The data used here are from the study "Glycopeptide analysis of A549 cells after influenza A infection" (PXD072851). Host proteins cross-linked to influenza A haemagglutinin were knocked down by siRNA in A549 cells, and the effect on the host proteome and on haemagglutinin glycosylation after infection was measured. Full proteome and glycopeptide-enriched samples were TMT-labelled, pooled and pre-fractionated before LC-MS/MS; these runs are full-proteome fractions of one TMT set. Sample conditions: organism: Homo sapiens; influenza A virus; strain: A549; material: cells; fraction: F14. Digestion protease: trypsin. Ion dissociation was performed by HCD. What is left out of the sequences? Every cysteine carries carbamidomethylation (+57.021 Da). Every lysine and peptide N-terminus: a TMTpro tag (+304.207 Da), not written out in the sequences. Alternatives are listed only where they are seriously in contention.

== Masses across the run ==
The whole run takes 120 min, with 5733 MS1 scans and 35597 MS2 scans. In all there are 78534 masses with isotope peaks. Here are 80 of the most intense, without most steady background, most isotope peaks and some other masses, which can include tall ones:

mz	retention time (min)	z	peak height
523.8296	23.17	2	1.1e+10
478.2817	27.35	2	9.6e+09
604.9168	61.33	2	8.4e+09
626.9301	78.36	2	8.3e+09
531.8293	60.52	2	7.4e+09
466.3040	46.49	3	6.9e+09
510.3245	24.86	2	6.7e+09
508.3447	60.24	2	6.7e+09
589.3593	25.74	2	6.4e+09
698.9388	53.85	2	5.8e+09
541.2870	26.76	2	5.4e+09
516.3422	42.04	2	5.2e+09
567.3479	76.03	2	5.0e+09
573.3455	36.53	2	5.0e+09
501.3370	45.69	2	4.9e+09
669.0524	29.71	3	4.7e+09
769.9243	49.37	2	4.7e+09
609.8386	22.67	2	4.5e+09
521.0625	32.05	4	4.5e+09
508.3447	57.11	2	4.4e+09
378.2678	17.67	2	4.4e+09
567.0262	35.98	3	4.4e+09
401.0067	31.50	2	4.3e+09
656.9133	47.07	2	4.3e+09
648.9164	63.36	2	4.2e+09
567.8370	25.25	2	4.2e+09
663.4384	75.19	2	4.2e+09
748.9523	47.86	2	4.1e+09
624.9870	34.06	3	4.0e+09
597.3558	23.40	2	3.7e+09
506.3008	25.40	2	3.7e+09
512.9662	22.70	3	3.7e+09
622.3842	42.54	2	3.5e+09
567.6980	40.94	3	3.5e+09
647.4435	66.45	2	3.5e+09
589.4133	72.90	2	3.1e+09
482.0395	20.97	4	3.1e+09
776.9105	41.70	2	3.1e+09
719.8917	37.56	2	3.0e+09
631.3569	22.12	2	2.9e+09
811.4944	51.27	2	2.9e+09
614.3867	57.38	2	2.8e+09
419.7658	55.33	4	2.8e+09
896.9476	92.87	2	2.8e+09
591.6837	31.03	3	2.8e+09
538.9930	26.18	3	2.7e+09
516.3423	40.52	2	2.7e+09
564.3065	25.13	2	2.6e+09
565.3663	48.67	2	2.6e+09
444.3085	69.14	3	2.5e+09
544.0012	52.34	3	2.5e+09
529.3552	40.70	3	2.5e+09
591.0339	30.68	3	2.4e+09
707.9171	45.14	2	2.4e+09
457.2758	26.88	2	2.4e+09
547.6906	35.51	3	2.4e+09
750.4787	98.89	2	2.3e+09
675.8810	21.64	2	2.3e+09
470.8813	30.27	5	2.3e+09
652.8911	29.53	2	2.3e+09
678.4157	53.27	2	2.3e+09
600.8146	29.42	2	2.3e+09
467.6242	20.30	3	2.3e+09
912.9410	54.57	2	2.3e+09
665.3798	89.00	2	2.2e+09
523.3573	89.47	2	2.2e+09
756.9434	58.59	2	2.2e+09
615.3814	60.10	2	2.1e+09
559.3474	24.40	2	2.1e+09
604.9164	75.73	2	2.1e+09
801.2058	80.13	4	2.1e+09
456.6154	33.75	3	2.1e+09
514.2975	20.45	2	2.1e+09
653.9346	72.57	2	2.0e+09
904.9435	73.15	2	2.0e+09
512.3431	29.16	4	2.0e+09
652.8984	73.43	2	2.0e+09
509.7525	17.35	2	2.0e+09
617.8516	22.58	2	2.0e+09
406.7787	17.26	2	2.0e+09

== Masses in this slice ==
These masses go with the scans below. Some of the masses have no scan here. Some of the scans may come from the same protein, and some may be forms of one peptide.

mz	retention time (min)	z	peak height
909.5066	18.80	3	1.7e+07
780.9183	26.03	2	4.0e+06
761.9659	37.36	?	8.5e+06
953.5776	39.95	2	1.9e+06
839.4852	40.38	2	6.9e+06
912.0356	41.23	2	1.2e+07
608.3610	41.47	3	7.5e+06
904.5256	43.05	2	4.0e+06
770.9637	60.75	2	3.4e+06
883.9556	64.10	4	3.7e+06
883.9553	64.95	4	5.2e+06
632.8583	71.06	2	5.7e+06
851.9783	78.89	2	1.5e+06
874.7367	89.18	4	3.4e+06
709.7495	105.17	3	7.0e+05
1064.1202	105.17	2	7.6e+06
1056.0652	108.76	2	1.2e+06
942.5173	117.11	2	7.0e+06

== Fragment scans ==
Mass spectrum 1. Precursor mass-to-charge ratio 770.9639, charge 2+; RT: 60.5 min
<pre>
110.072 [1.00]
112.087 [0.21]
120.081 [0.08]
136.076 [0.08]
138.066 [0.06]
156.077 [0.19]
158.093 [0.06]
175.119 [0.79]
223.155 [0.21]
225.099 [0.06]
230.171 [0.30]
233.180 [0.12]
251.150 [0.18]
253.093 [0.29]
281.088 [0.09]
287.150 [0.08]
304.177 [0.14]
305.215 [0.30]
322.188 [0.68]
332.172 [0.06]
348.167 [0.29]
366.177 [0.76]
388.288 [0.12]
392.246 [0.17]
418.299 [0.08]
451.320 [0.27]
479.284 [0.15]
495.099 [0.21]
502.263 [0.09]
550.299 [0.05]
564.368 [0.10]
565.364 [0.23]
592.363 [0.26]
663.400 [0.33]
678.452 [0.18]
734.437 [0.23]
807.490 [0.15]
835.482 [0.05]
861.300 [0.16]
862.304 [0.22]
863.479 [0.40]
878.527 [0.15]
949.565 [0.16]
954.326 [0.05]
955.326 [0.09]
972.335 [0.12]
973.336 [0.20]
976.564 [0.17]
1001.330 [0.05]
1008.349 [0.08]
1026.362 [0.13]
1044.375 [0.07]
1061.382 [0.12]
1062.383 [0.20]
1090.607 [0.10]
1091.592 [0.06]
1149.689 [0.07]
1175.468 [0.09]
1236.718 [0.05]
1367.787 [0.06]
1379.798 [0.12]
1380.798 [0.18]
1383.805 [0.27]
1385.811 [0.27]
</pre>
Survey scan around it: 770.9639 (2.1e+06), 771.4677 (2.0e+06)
Ranking: {"SSLAAELNK": "high, 99%"}
Peaks accounted for: 451.320 y1, 565.364 y2, 678.452 y3, 807.490 y4, 878.527 y5, 949.565 y6, 1149.689 y8, 392.246 b1, 479.284 b2, 592.363 b3, 663.400 b4, 734.437 b5, 863.479 b6, 976.564 b7, 1090.607 b8, 564.368 a3, 835.482 a6, 305.215 intact tag

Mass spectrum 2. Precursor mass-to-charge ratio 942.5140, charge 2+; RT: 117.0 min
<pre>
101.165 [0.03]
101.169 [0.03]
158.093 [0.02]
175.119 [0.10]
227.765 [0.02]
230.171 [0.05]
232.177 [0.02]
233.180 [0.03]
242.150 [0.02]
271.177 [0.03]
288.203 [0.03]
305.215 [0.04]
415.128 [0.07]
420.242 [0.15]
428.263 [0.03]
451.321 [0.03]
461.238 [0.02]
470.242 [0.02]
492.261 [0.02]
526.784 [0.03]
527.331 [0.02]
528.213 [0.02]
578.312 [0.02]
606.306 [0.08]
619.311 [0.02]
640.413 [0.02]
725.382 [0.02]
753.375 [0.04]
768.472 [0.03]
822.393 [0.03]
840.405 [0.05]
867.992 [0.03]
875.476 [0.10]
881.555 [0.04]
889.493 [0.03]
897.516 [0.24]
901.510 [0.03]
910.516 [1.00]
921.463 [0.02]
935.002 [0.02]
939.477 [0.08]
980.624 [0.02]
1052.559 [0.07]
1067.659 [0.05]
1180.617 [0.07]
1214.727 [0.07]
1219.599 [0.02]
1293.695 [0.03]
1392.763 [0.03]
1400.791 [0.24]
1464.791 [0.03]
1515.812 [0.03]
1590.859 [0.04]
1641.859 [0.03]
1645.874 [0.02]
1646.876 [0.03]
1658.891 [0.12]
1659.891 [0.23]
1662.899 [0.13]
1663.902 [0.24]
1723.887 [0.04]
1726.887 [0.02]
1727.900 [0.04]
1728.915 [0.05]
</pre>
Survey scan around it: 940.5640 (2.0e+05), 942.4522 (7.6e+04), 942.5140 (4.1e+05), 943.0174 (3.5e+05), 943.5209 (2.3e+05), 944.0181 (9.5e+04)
Ranking: {"DGEFSVLQLVGM[+15.9949]LR": "high, 99%"}
Peaks accounted for: 175.119 y1, 288.203 y2, 492.261 y4, 1464.791 y13, 420.242 b1, 606.306 b3, 753.375 b4, 840.405 b5, 939.477 b6, 1052.559 b7, 1180.617 b8, 1293.695 b9, 1392.763 b10, 158.093 y1-NH3, 271.177 y2-NH3, 428.263 y4-CH4SO, 527.331 y5-CH4SO, 640.413 y6-CH4SO, 768.472 y7-CH4SO, 881.555 y8-CH4SO, 980.624 y9-CH4SO, 1067.659 y10-CH4SO, 1214.727 y11-CH4SO, 1400.791 y13-CH4SO, 822.393 b5-H2O, 921.463 b6-H2O, 578.312 a3, 725.382 a4, 910.516 prec-CH4SO²⁺, 305.215 intact tag

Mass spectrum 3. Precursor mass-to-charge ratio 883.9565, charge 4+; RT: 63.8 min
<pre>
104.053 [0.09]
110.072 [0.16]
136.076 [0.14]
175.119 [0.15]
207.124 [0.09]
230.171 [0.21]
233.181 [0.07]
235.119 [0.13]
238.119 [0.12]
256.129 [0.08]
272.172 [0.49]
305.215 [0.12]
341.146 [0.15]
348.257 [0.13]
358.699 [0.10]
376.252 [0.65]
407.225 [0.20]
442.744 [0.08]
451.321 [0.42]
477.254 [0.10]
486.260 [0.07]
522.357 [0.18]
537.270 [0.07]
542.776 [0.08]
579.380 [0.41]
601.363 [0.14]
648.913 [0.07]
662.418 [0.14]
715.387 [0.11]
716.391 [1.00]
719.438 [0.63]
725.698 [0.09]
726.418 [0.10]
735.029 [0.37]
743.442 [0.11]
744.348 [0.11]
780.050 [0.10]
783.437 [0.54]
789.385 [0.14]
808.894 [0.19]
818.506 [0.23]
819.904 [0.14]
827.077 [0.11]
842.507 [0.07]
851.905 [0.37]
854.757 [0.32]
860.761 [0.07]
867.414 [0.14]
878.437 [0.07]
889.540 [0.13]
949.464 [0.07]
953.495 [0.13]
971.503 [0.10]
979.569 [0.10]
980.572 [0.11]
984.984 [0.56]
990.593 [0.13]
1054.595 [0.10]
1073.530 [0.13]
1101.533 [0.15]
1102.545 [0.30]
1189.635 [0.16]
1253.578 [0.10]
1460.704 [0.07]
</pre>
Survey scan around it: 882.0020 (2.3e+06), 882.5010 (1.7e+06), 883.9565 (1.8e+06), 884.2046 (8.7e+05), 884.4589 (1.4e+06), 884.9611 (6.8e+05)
Ranking: {"APQDPASMPCTRPPSAPHYLTAVGM[+15.9949]GAK": "high, 99%"}
Peaks accounted for: 451.321 y1, 522.357 y2, 579.380 y3, 726.418 y4, 783.437 y5, 1054.595 y8, 376.252 b1, 601.363 b3, 716.391 b4, 1102.545 b8, 808.894 b12²⁺, 949.464 b15²⁺, 984.984 b16²⁺, 735.029 b18³⁺, 789.385 b19³⁺, 827.077 b20³⁺, 860.761 b21³⁺, 662.418 y4-CH4SO, 719.438 y5-CH4SO, 818.506 y6-CH4SO, 889.540 y7-CH4SO, 990.593 y8-CH4SO, 953.495 b7-H2O, 348.257 a1, 207.124 int(PH-CO), 235.119 int(PH), 238.119 int(PAS-H2O), 256.129 int(PAS), 341.146 int(PQD), 104.053 immonium M, 110.072 immonium H, 136.076 immonium Y, 305.215 intact tag

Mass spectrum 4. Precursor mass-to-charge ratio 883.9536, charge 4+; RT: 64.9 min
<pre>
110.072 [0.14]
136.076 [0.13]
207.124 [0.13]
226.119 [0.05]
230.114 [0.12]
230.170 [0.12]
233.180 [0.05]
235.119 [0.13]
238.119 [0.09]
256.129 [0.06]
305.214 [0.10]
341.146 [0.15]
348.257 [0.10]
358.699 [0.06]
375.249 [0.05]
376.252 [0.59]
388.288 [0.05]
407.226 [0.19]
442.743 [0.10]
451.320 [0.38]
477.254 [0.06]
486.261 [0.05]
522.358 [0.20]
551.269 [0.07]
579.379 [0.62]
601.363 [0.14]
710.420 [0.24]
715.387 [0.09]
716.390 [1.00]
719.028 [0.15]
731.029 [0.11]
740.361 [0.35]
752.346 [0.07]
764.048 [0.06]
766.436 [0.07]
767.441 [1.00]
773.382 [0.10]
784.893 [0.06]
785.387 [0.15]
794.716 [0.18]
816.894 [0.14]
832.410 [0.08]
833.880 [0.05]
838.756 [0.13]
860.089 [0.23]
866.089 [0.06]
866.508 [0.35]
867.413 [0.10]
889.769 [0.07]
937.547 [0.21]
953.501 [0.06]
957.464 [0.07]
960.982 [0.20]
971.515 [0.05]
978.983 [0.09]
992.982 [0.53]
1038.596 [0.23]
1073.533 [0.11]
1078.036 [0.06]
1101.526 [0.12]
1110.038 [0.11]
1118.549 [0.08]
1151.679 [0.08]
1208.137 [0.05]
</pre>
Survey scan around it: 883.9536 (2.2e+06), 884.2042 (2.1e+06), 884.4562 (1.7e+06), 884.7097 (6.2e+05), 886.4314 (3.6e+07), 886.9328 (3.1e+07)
Same precursor as scan 3. A modification may sit on another residue here, which would move the fragments between the two sites. The peaks in common include that scan's b1, b3, b4, y1, y2 and y3.
Ranking: {"APQDPASM[+15.9949]PCTRPPSAPHYLTAVGMGAK": "high, 99%"}
Peaks accounted for: 451.320 y1, 522.358 y2, 579.379 y3, 710.420 y4, 767.441 y5, 866.508 y6, 937.547 y7, 1038.596 y8, 1151.679 y9, 1208.137 y20²⁺, 376.252 b1, 601.363 b3, 716.390 b4, 971.515 b7, 1118.549 b8, 816.894 b12²⁺, 957.464 b15²⁺, 992.982 b16²⁺, 1110.038 b18²⁺, 740.361 b18³⁺, 794.716 b19³⁺, 832.410 b20³⁺, 866.089 b21³⁺, 889.769 b22³⁺, 953.501 b7-H2O, 1101.526 b8-NH3, 348.257 a1, 207.124 int(PH-CO), 226.119 int(PQ), 235.119 int(PH), 238.119 int(PAS-H2O), 256.129 int(PAS), 341.146 int(PQD), 110.072 immonium H, 136.076 immonium Y, 305.214 intact tag

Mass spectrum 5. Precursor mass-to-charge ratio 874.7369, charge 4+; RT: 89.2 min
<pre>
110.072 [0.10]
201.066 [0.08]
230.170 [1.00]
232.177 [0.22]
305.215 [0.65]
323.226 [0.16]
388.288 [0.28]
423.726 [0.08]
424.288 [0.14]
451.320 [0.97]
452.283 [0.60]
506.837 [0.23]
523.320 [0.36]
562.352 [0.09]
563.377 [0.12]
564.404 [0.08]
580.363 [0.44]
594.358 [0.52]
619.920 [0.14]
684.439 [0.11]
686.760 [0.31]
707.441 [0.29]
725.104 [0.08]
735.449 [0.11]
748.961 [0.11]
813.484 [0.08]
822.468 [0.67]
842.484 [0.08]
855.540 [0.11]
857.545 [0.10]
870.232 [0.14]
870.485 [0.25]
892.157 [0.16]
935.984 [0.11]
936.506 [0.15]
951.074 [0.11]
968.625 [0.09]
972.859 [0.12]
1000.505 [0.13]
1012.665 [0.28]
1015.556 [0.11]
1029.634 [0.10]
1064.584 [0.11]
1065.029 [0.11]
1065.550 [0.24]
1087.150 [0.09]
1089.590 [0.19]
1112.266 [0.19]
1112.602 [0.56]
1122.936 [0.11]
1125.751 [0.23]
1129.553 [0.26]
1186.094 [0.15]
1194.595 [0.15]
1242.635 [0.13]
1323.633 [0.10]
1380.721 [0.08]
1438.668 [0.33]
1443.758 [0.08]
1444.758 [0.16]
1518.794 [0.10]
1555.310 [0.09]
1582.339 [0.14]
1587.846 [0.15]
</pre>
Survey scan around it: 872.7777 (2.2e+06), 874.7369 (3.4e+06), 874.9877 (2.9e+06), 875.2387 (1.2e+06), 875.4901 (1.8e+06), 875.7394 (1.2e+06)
Ranking: {"FAALDNEEEDKEEEIIKEK": "high, 99%"}
Peaks accounted for: 451.320 y1, 580.363 y2, 1012.665 y3, 506.837 y3²⁺, 1125.751 y4, 563.377 y4²⁺, 619.920 y5²⁺, 684.439 y6²⁺, 748.961 y7²⁺, 813.484 y8²⁺, 1029.634 y9²⁺, 686.760 y9³⁺, 1087.150 y10²⁺, 725.104 y10³⁺, 892.157 y14³⁺, 1015.556 y18³⁺, 452.283 b1, 523.320 b2, 594.358 b3, 707.441 b4, 822.468 b5, 936.506 b6, 1065.550 b7, 1194.595 b8, 1323.633 b9, 1438.668 b10, 935.984 b11²⁺, 1000.505 b12²⁺, 1065.029 b13²⁺, 1129.553 b14²⁺, 1186.094 b15²⁺, 1242.635 b16²⁺, 972.859 b17³⁺, 562.352 y2-H2O, 424.288 a1, 870.232 prec-H2O⁴⁺, 870.485 prec-NH3⁴⁺, 305.215 intact tag

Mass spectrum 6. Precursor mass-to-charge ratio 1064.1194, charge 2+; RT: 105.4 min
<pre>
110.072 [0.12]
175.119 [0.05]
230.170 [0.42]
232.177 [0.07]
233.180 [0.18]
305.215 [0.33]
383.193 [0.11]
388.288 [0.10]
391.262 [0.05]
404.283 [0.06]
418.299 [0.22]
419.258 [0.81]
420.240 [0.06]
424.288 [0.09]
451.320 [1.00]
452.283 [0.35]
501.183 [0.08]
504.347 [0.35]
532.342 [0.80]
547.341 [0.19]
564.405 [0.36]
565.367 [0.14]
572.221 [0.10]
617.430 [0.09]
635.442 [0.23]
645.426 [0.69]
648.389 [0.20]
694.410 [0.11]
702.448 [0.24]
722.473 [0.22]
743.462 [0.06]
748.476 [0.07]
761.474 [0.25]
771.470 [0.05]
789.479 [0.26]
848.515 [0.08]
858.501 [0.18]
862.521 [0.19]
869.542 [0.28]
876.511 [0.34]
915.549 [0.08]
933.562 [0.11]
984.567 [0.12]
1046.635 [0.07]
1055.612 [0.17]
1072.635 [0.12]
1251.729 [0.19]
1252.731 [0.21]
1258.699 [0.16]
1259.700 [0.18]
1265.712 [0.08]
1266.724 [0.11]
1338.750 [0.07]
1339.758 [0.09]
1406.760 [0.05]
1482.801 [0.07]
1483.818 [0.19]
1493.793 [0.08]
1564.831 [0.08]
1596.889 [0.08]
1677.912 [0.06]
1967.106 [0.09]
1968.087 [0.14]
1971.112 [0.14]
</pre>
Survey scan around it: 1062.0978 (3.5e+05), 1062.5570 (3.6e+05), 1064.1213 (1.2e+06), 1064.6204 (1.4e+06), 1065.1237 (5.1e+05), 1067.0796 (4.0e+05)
Ranking: {"NIIGSSPVADFSAIK": "high, 99%"}
Peaks accounted for: 451.320 y1, 564.405 y2, 635.442 y3, 722.473 y4, 869.542 y5, 984.567 y6, 1055.612 y7, 1251.729 y9, 1338.750 y10, 1482.801 y12, 419.258 b1, 532.342 b2, 645.426 b3, 702.448 b4, 789.479 b5, 876.511 b6, 1072.635 b8, 1258.699 b10, 771.470 b5-H2O, 858.501 b6-H2O, 391.262 a1, 504.347 a2, 617.430 a3, 848.515 a6, 383.193 int(PVAD), 305.215 intact tag, 1252.731 y9 isotope, 1259.700 b10 isotope, 1339.758 y10 isotope

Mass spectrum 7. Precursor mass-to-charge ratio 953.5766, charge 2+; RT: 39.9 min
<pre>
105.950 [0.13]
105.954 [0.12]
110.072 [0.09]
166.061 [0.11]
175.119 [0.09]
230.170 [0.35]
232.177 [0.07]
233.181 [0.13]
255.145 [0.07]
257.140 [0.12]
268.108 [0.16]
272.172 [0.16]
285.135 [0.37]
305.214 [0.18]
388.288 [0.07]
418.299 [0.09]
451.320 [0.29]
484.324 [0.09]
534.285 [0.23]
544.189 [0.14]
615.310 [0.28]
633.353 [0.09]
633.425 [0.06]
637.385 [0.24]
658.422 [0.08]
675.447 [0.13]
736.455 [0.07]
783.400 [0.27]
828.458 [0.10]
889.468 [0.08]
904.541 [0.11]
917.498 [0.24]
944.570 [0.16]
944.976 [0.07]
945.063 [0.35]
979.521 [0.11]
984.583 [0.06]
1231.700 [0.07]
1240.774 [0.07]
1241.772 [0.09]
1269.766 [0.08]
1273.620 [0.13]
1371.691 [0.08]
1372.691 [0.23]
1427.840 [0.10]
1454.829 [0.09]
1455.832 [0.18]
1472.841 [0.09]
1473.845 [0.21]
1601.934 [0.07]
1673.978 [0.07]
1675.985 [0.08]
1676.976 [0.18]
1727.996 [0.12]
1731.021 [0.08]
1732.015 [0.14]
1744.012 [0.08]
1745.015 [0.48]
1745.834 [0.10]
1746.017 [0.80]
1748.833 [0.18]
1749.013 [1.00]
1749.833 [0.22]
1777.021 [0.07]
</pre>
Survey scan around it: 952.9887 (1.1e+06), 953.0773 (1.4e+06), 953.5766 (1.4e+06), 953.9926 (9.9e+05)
Ranking: {"LTRPAASPAVGEK at M+1": "fairly high, 85%"}
Peaks accounted for: 451.320 y1, 637.385 y3, 736.455 y4, 904.541 y6, 418.299 b1, 675.447 b3, 1454.829 b12, 658.422 b3-NH3, 984.583 b7-NH3, 944.570 prec-NH3²⁺, 305.214 intact tag, 945.063 prec-NH3²⁺ isotope, 1455.832 b12 isotope

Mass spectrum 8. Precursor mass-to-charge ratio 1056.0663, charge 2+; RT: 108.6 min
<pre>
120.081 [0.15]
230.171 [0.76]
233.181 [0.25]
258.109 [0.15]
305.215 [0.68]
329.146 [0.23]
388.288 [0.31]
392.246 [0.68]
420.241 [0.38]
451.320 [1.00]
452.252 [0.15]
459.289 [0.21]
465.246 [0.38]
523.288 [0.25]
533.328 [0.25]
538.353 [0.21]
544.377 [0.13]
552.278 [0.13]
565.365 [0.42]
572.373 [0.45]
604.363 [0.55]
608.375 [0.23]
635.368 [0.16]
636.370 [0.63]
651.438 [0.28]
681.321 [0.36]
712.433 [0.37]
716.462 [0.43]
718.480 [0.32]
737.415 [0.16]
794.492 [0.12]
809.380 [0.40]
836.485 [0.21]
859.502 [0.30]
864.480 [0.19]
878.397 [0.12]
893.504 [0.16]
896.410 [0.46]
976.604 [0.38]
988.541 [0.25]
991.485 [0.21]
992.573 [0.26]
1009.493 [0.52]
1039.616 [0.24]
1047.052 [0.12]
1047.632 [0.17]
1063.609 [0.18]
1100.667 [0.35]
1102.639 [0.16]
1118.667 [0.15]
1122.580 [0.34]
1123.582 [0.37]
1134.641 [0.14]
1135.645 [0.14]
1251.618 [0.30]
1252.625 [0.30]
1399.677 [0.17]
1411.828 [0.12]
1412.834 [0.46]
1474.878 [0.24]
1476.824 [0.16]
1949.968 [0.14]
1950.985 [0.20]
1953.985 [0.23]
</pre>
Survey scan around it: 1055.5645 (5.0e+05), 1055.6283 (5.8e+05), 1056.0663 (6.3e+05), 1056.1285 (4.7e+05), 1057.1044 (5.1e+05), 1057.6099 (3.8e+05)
Ranking: {"CSEQSLIEFFNK at M+1": "high, 99%"}
Peaks accounted for: 451.320 y1, 565.365 y2, 712.433 y3, 859.502 y4, 988.541 y5, 465.246 b1, 552.278 b2, 681.321 b3, 809.380 b4, 896.410 b5, 1009.493 b6, 1122.580 b7, 1251.618 b8, 878.397 b5-H2O, 991.485 b6-H2O, 1047.052 prec-NH3²⁺, 120.081 immonium F, 305.215 intact tag, 1123.582 b7 isotope, 1252.625 b8 isotope

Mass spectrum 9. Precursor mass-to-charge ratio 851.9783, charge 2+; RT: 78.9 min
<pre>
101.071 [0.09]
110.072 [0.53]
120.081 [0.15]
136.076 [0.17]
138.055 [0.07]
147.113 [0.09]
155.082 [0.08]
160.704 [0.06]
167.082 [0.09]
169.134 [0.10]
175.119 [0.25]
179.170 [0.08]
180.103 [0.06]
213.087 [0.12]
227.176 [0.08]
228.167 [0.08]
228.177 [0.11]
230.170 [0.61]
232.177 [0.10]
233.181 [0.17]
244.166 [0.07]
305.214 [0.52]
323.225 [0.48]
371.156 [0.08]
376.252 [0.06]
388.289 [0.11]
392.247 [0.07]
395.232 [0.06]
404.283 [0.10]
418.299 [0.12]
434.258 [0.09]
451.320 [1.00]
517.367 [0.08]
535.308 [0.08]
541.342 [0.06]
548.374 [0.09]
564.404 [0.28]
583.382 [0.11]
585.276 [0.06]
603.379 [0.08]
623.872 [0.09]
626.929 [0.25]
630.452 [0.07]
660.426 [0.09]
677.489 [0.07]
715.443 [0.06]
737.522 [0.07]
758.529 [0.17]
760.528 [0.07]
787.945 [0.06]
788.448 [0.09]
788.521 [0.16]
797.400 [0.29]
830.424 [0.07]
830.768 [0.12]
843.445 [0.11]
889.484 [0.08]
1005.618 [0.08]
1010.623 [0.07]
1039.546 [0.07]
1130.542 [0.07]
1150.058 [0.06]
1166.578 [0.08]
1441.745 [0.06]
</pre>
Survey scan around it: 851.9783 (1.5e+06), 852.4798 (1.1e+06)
Ranking: unidentified

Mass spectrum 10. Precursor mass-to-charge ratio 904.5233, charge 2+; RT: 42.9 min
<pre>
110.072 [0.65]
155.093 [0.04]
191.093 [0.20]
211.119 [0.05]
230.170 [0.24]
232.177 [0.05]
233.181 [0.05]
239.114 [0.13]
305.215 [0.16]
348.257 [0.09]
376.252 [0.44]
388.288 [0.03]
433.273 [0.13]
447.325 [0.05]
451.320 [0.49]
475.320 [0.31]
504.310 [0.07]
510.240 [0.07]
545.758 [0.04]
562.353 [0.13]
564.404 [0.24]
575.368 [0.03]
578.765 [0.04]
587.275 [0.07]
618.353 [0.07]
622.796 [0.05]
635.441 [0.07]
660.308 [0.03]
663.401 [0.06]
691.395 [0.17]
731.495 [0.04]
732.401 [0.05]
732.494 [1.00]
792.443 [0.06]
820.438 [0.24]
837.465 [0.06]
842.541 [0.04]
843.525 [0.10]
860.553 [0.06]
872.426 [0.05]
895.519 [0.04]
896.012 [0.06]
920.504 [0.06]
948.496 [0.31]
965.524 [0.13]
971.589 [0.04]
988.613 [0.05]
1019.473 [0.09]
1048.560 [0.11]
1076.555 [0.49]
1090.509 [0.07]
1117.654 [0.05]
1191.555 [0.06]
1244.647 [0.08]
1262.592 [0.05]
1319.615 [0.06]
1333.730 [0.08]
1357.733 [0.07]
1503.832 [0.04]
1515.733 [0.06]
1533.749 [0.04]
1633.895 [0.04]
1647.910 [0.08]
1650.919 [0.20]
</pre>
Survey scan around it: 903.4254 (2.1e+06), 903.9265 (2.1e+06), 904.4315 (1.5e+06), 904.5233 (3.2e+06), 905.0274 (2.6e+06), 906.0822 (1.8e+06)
Ranking: {"AVSEEQQPALK": "high, 99%"}
Peaks accounted for: 451.320 y1, 564.404 y2, 635.441 y3, 732.494 y4, 860.553 y5, 988.613 y6, 1117.654 y7, 1333.730 y9, 376.252 b1, 475.320 b2, 562.353 b3, 691.395 b4, 820.438 b5, 948.496 b6, 1076.555 b7, 1244.647 b9, 1357.733 b10, 843.525 y5-NH3, 971.589 y6-NH3, 348.257 a1, 447.325 a2, 663.401 a4, 792.443 a5, 920.504 a6, 1048.560 a7, 895.519 prec-H2O²⁺, 896.012 prec-NH3²⁺, 305.215 intact tag

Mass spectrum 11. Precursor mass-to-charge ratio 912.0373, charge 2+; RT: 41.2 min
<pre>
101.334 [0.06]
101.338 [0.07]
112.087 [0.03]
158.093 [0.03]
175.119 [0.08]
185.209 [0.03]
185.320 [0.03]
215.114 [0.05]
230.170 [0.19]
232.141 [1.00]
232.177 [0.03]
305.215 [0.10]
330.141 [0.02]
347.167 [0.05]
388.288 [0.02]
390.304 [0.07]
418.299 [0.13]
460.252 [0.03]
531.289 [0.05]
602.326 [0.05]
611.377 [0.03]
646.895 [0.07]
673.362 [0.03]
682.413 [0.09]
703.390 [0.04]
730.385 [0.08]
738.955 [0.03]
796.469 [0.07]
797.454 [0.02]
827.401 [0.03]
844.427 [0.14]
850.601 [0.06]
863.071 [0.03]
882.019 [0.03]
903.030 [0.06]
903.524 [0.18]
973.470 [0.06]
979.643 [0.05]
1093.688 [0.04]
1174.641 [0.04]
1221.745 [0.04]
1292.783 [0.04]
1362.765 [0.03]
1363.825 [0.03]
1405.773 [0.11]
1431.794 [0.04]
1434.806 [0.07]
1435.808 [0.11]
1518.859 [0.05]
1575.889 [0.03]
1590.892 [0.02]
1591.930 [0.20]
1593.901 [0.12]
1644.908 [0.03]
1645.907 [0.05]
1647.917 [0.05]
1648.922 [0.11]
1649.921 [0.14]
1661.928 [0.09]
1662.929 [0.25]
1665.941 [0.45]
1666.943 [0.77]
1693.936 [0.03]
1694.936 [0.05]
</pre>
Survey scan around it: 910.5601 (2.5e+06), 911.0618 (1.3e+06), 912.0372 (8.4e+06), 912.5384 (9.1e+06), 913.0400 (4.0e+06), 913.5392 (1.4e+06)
Ranking: {"IKENGAAALDGR": "high, 99%"}
Peaks accounted for: 175.119 y1, 232.141 y2, 347.167 y3, 460.252 y4, 531.289 y5, 602.326 y6, 673.362 y7, 730.385 y8, 844.427 y9, 973.470 y10, 1405.773 y11, 703.390 y11²⁺, 418.299 b1, 850.601 b2, 979.643 b3, 1093.688 b4, 1221.745 b6, 611.377 b6²⁺, 1292.783 b7, 646.895 b7²⁺, 1363.825 b8, 682.413 b8²⁺, 738.955 b9²⁺, 1591.930 b10, 796.469 b10²⁺, 158.093 y1-NH3, 215.114 y2-NH3, 330.141 y3-NH3, 827.401 y9-NH3, 390.304 a1, 903.030 prec-H2O²⁺, 903.524 prec-NH3²⁺, 112.087 immonium R-NH3, 305.215 intact tag

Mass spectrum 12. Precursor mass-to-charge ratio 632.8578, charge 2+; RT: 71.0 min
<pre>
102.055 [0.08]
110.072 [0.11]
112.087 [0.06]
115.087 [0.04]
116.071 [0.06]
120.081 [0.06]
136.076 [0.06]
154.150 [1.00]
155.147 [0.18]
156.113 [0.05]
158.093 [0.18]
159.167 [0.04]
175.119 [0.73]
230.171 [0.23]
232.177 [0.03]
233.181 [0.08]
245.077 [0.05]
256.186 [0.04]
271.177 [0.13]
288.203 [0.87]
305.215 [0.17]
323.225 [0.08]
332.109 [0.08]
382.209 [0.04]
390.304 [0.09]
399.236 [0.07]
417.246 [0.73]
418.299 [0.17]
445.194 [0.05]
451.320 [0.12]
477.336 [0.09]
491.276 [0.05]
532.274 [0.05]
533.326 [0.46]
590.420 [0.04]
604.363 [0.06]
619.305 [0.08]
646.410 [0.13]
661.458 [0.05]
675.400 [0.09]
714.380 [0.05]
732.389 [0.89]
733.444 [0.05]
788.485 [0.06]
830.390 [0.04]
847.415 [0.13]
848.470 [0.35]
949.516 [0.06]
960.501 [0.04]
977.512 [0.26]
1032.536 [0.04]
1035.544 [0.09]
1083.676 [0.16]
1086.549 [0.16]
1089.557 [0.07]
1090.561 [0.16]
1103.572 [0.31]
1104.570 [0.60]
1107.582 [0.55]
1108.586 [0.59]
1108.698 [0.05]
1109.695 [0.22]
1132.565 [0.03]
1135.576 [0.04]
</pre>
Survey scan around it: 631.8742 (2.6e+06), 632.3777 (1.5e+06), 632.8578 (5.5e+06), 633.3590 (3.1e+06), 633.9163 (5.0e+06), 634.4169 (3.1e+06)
Ranking: {"LDISDELR": "high, 99%"}
Peaks accounted for: 175.119 y1, 288.203 y2, 417.246 y3, 532.274 y4, 619.305 y5, 732.389 y6, 847.415 y7, 418.299 b1, 533.326 b2, 646.410 b3, 733.444 b4, 848.470 b5, 977.512 b6, 158.093 y1-NH3, 271.177 y2-NH3, 399.236 y3-H2O, 714.380 y6-H2O, 830.390 y7-NH3, 390.304 a1, 949.516 a6, 245.077 int(DE), 332.109 int(SDE), 445.194 int(ISDE), 102.055 immonium E, 112.087 immonium R-NH3, 305.215 intact tag

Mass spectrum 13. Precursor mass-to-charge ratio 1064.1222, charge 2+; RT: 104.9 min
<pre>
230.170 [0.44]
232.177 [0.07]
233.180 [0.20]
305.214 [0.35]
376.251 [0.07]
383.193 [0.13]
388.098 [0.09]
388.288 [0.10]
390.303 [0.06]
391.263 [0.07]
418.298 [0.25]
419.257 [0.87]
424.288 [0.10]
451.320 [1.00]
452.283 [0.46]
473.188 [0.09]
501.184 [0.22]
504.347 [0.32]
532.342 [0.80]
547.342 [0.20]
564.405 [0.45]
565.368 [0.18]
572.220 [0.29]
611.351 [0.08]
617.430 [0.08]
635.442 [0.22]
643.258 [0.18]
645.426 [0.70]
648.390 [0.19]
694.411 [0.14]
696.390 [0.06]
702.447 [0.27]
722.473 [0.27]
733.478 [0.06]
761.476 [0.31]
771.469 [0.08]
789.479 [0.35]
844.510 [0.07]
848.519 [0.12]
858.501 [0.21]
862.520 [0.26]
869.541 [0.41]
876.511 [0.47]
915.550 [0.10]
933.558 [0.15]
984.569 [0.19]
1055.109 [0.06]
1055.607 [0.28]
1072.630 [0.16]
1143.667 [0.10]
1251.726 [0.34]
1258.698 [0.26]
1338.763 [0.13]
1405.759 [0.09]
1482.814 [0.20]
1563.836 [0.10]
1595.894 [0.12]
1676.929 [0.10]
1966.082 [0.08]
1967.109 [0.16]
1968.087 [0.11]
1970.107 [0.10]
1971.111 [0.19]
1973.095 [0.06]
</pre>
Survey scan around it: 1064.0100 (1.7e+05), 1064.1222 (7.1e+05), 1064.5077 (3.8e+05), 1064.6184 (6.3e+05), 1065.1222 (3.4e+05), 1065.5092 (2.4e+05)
The same precursor as scan 6. The peaks in common include that scan's y3, y4, y5, y6, y7, y9, y10 and y12.
Ranking: {"NIIGSSPVADFSAIK": "high, 99%"}
Peaks accounted for: 451.320 y1, 564.405 y2, 635.442 y3, 722.473 y4, 869.541 y5, 984.569 y6, 1055.607 y7, 1251.726 y9, 1338.763 y10, 1482.814 y12, 1595.894 y13, 419.257 b1, 532.342 b2, 645.426 b3, 702.447 b4, 789.479 b5, 876.511 b6, 1072.630 b8, 1143.667 b9, 1258.698 b10, 1405.759 b11, 1563.836 b13, 1676.929 b14, 771.469 b5-H2O, 858.501 b6-H2O, 391.263 a1, 504.347 a2, 617.430 a3, 848.519 a6, 1055.109 prec-H2O²⁺, 383.193 int(PVAD), 305.214 intact tag

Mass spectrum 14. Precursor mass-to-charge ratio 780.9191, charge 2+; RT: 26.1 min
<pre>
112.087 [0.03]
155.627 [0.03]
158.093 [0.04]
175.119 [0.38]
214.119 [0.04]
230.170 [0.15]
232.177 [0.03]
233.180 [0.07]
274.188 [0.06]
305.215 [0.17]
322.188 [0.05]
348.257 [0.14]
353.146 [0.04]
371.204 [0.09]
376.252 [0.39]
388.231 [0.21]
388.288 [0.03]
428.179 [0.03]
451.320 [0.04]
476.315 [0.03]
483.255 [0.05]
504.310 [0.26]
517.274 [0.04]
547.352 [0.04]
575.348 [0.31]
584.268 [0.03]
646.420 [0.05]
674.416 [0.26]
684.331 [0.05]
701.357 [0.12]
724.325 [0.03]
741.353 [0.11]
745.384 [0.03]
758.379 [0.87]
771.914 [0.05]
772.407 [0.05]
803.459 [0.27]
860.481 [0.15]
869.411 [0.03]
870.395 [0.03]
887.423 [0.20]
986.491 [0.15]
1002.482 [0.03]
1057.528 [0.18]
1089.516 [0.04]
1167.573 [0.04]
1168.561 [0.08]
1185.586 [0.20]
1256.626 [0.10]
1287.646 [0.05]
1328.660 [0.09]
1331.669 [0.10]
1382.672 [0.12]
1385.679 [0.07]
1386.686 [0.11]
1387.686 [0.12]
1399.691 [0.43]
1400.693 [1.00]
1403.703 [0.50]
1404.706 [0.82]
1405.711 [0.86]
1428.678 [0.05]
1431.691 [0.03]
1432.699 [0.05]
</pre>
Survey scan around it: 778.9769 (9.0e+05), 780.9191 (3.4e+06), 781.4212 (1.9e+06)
Ranking: {"AQAVEGPSENVR": "high, 99%"}
Peaks accounted for: 175.119 y1, 274.188 y2, 388.231 y3, 517.274 y4, 701.357 y6, 758.379 y7, 887.423 y8, 986.491 y9, 1057.528 y10, 1185.586 y11, 376.252 b1, 504.310 b2, 575.348 b3, 674.416 b4, 803.459 b5, 860.481 b6, 1287.646 b10, 158.093 y1-NH3, 371.204 y3-NH3, 684.331 y6-NH3, 741.353 y7-NH3, 869.411 y8-H2O, 870.395 y8-NH3, 1167.573 y11-H2O, 1168.561 y11-NH3, 348.257 a1, 476.315 a2, 547.352 a3, 646.420 a4, 771.914 prec-H2O²⁺, 772.407 prec-NH3²⁺, 214.119 int(NV), 428.179 int(PSEN), 112.087 immonium R-NH3, 305.215 intact tag

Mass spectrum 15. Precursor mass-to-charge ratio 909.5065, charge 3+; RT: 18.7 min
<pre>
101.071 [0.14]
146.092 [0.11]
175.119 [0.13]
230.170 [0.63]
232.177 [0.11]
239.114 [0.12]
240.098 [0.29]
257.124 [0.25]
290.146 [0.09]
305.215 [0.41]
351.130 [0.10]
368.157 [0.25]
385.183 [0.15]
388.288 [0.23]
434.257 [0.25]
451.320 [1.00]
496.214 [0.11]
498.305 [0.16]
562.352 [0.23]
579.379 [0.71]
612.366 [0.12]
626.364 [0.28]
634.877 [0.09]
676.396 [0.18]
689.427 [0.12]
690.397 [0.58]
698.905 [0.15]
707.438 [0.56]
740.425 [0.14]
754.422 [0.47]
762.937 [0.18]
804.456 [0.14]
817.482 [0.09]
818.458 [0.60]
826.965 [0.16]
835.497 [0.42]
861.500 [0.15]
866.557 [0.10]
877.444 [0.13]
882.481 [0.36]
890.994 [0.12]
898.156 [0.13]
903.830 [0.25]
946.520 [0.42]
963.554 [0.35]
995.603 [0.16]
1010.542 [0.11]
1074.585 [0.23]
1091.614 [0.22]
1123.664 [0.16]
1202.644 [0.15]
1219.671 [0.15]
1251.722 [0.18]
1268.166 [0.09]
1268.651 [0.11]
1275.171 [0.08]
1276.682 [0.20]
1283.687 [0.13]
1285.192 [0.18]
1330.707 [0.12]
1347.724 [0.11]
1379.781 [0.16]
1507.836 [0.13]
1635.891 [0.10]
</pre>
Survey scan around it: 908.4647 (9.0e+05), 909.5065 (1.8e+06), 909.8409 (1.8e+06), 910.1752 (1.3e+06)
Ranking: {"EKEQQQQQQQQQQK": "high, 99%"}
Peaks accounted for: 451.320 y1, 579.379 y2, 707.438 y3, 835.497 y4, 963.554 y5, 1091.614 y6, 1219.671 y7, 1347.724 y8, 434.257 b1, 866.557 b2, 995.603 b3, 498.305 b3²⁺, 1123.664 b4, 1251.722 b5, 626.364 b5²⁺, 1379.781 b6, 690.397 b6²⁺, 1507.836 b7, 754.422 b7²⁺, 1635.891 b8, 818.458 b8²⁺, 882.481 b9²⁺, 1010.542 b11²⁺, 562.352 y2-NH3, 689.427 y3-H2O, 817.482 y4-H2O, 1202.644 y7-NH3, 1330.707 y8-NH3, 903.830 prec-NH3³⁺, 257.124 int(QQ), 385.183 int(QQQ), 101.071 immonium Q, 305.215 intact tag

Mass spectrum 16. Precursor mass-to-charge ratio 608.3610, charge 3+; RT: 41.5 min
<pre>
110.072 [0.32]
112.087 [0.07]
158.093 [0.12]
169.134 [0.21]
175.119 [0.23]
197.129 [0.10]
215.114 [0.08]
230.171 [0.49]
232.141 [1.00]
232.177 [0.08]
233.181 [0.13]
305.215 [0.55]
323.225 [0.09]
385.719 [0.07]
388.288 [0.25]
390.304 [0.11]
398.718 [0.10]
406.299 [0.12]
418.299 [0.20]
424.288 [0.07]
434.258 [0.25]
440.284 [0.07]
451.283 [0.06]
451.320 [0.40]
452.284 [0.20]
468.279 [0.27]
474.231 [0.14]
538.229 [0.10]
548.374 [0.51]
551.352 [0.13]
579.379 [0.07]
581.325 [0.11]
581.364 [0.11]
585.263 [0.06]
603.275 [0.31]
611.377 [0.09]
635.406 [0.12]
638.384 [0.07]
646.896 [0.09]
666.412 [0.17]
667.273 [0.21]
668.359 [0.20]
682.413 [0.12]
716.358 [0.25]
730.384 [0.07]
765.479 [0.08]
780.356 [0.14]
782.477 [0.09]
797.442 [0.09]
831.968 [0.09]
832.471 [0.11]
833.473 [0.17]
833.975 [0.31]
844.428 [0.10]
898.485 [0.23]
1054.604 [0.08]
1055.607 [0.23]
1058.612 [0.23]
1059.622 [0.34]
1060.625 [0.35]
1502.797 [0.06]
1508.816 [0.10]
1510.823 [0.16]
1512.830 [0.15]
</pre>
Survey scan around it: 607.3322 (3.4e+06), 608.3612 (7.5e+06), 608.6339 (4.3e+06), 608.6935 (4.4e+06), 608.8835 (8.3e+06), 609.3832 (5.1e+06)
The same neutral mass as scan 11, in a different charge state and at about the same time. Shared peaks include that scan's b1, b6²⁺, b7²⁺, b8²⁺, y1, y2, y8 and y9.
Ranking: {"IKENGAAALDGR": "high, 99%"}
Peaks accounted for: 175.119 y1, 232.141 y2, 730.384 y8, 844.428 y9, 418.299 b1, 611.377 b6²⁺, 646.896 b7²⁺, 682.413 b8²⁺, 158.093 y1-NH3, 215.114 y2-NH3, 638.384 b7-NH3²⁺, 390.304 a1, 112.087 immonium R-NH3, 305.215 intact tag

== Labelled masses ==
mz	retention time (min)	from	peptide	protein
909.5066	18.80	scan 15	EKEQQQQQQQQQQK	ABCF1
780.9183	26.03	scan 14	AQAVEGPSENVR	UQCRC1
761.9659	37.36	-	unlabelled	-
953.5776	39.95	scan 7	LTRPAASPAVGEK at M+1	CLASRP
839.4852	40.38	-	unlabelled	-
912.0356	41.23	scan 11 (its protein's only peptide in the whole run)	IKENGAAALDGR	SYNJ2BP (rests on one peptide)
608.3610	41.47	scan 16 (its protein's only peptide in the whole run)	IKENGAAALDGR	SYNJ2BP (rests on one peptide)
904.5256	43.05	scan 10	AVSEEQQPALK	ABCF1
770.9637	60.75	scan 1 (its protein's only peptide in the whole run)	SSLAAELNK	CDK13 (rests on one peptide)
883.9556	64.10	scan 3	APQDPASMPCTRPPSAPHYLTAVGM[+15.9949]GAK	EPHA2
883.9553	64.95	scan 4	APQDPASM[+15.9949]PCTRPPSAPHYLTAVGMGAK	EPHA2
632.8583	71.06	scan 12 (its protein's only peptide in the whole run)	LDISDELR	RBL2 (rests on one peptide)
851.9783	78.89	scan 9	unlabelled	-
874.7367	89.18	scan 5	FAALDNEEEDKEEEIIKEK	ABCF1
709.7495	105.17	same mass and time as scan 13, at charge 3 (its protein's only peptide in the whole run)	NIIGSSPVADFSAIK	EPS15 (rests on one peptide)
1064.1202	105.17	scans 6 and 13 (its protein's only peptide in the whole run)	NIIGSSPVADFSAIK	EPS15 (rests on one peptide)
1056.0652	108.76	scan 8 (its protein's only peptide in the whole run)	CSEQSLIEFFNK at M+1	RBL2 (rests on one peptide)
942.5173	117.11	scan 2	DGEFSVLQLVGM[+15.9949]LR	EPHA2

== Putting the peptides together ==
- Scans 2, 3 and 4: 2 peptides of Ephrin type-A receptor 2 (EPHA2, P29317). These scans cover residues 316-343 and 708-721 of its 976 residues.
- Scans 5, 10 and 15: 3 peptides of ATP-binding cassette sub-family F member 1 (ABCF1, Q8NE71). These scans cover residues 61-74, 164-174 and 193-211 of its 845 residues.
- Scans 8 and 12: 2 peptides of Retinoblastoma-like protein 2 (RBL2, Q08999). These scans cover residues 120-131 and 858-865 of its 1139 residues.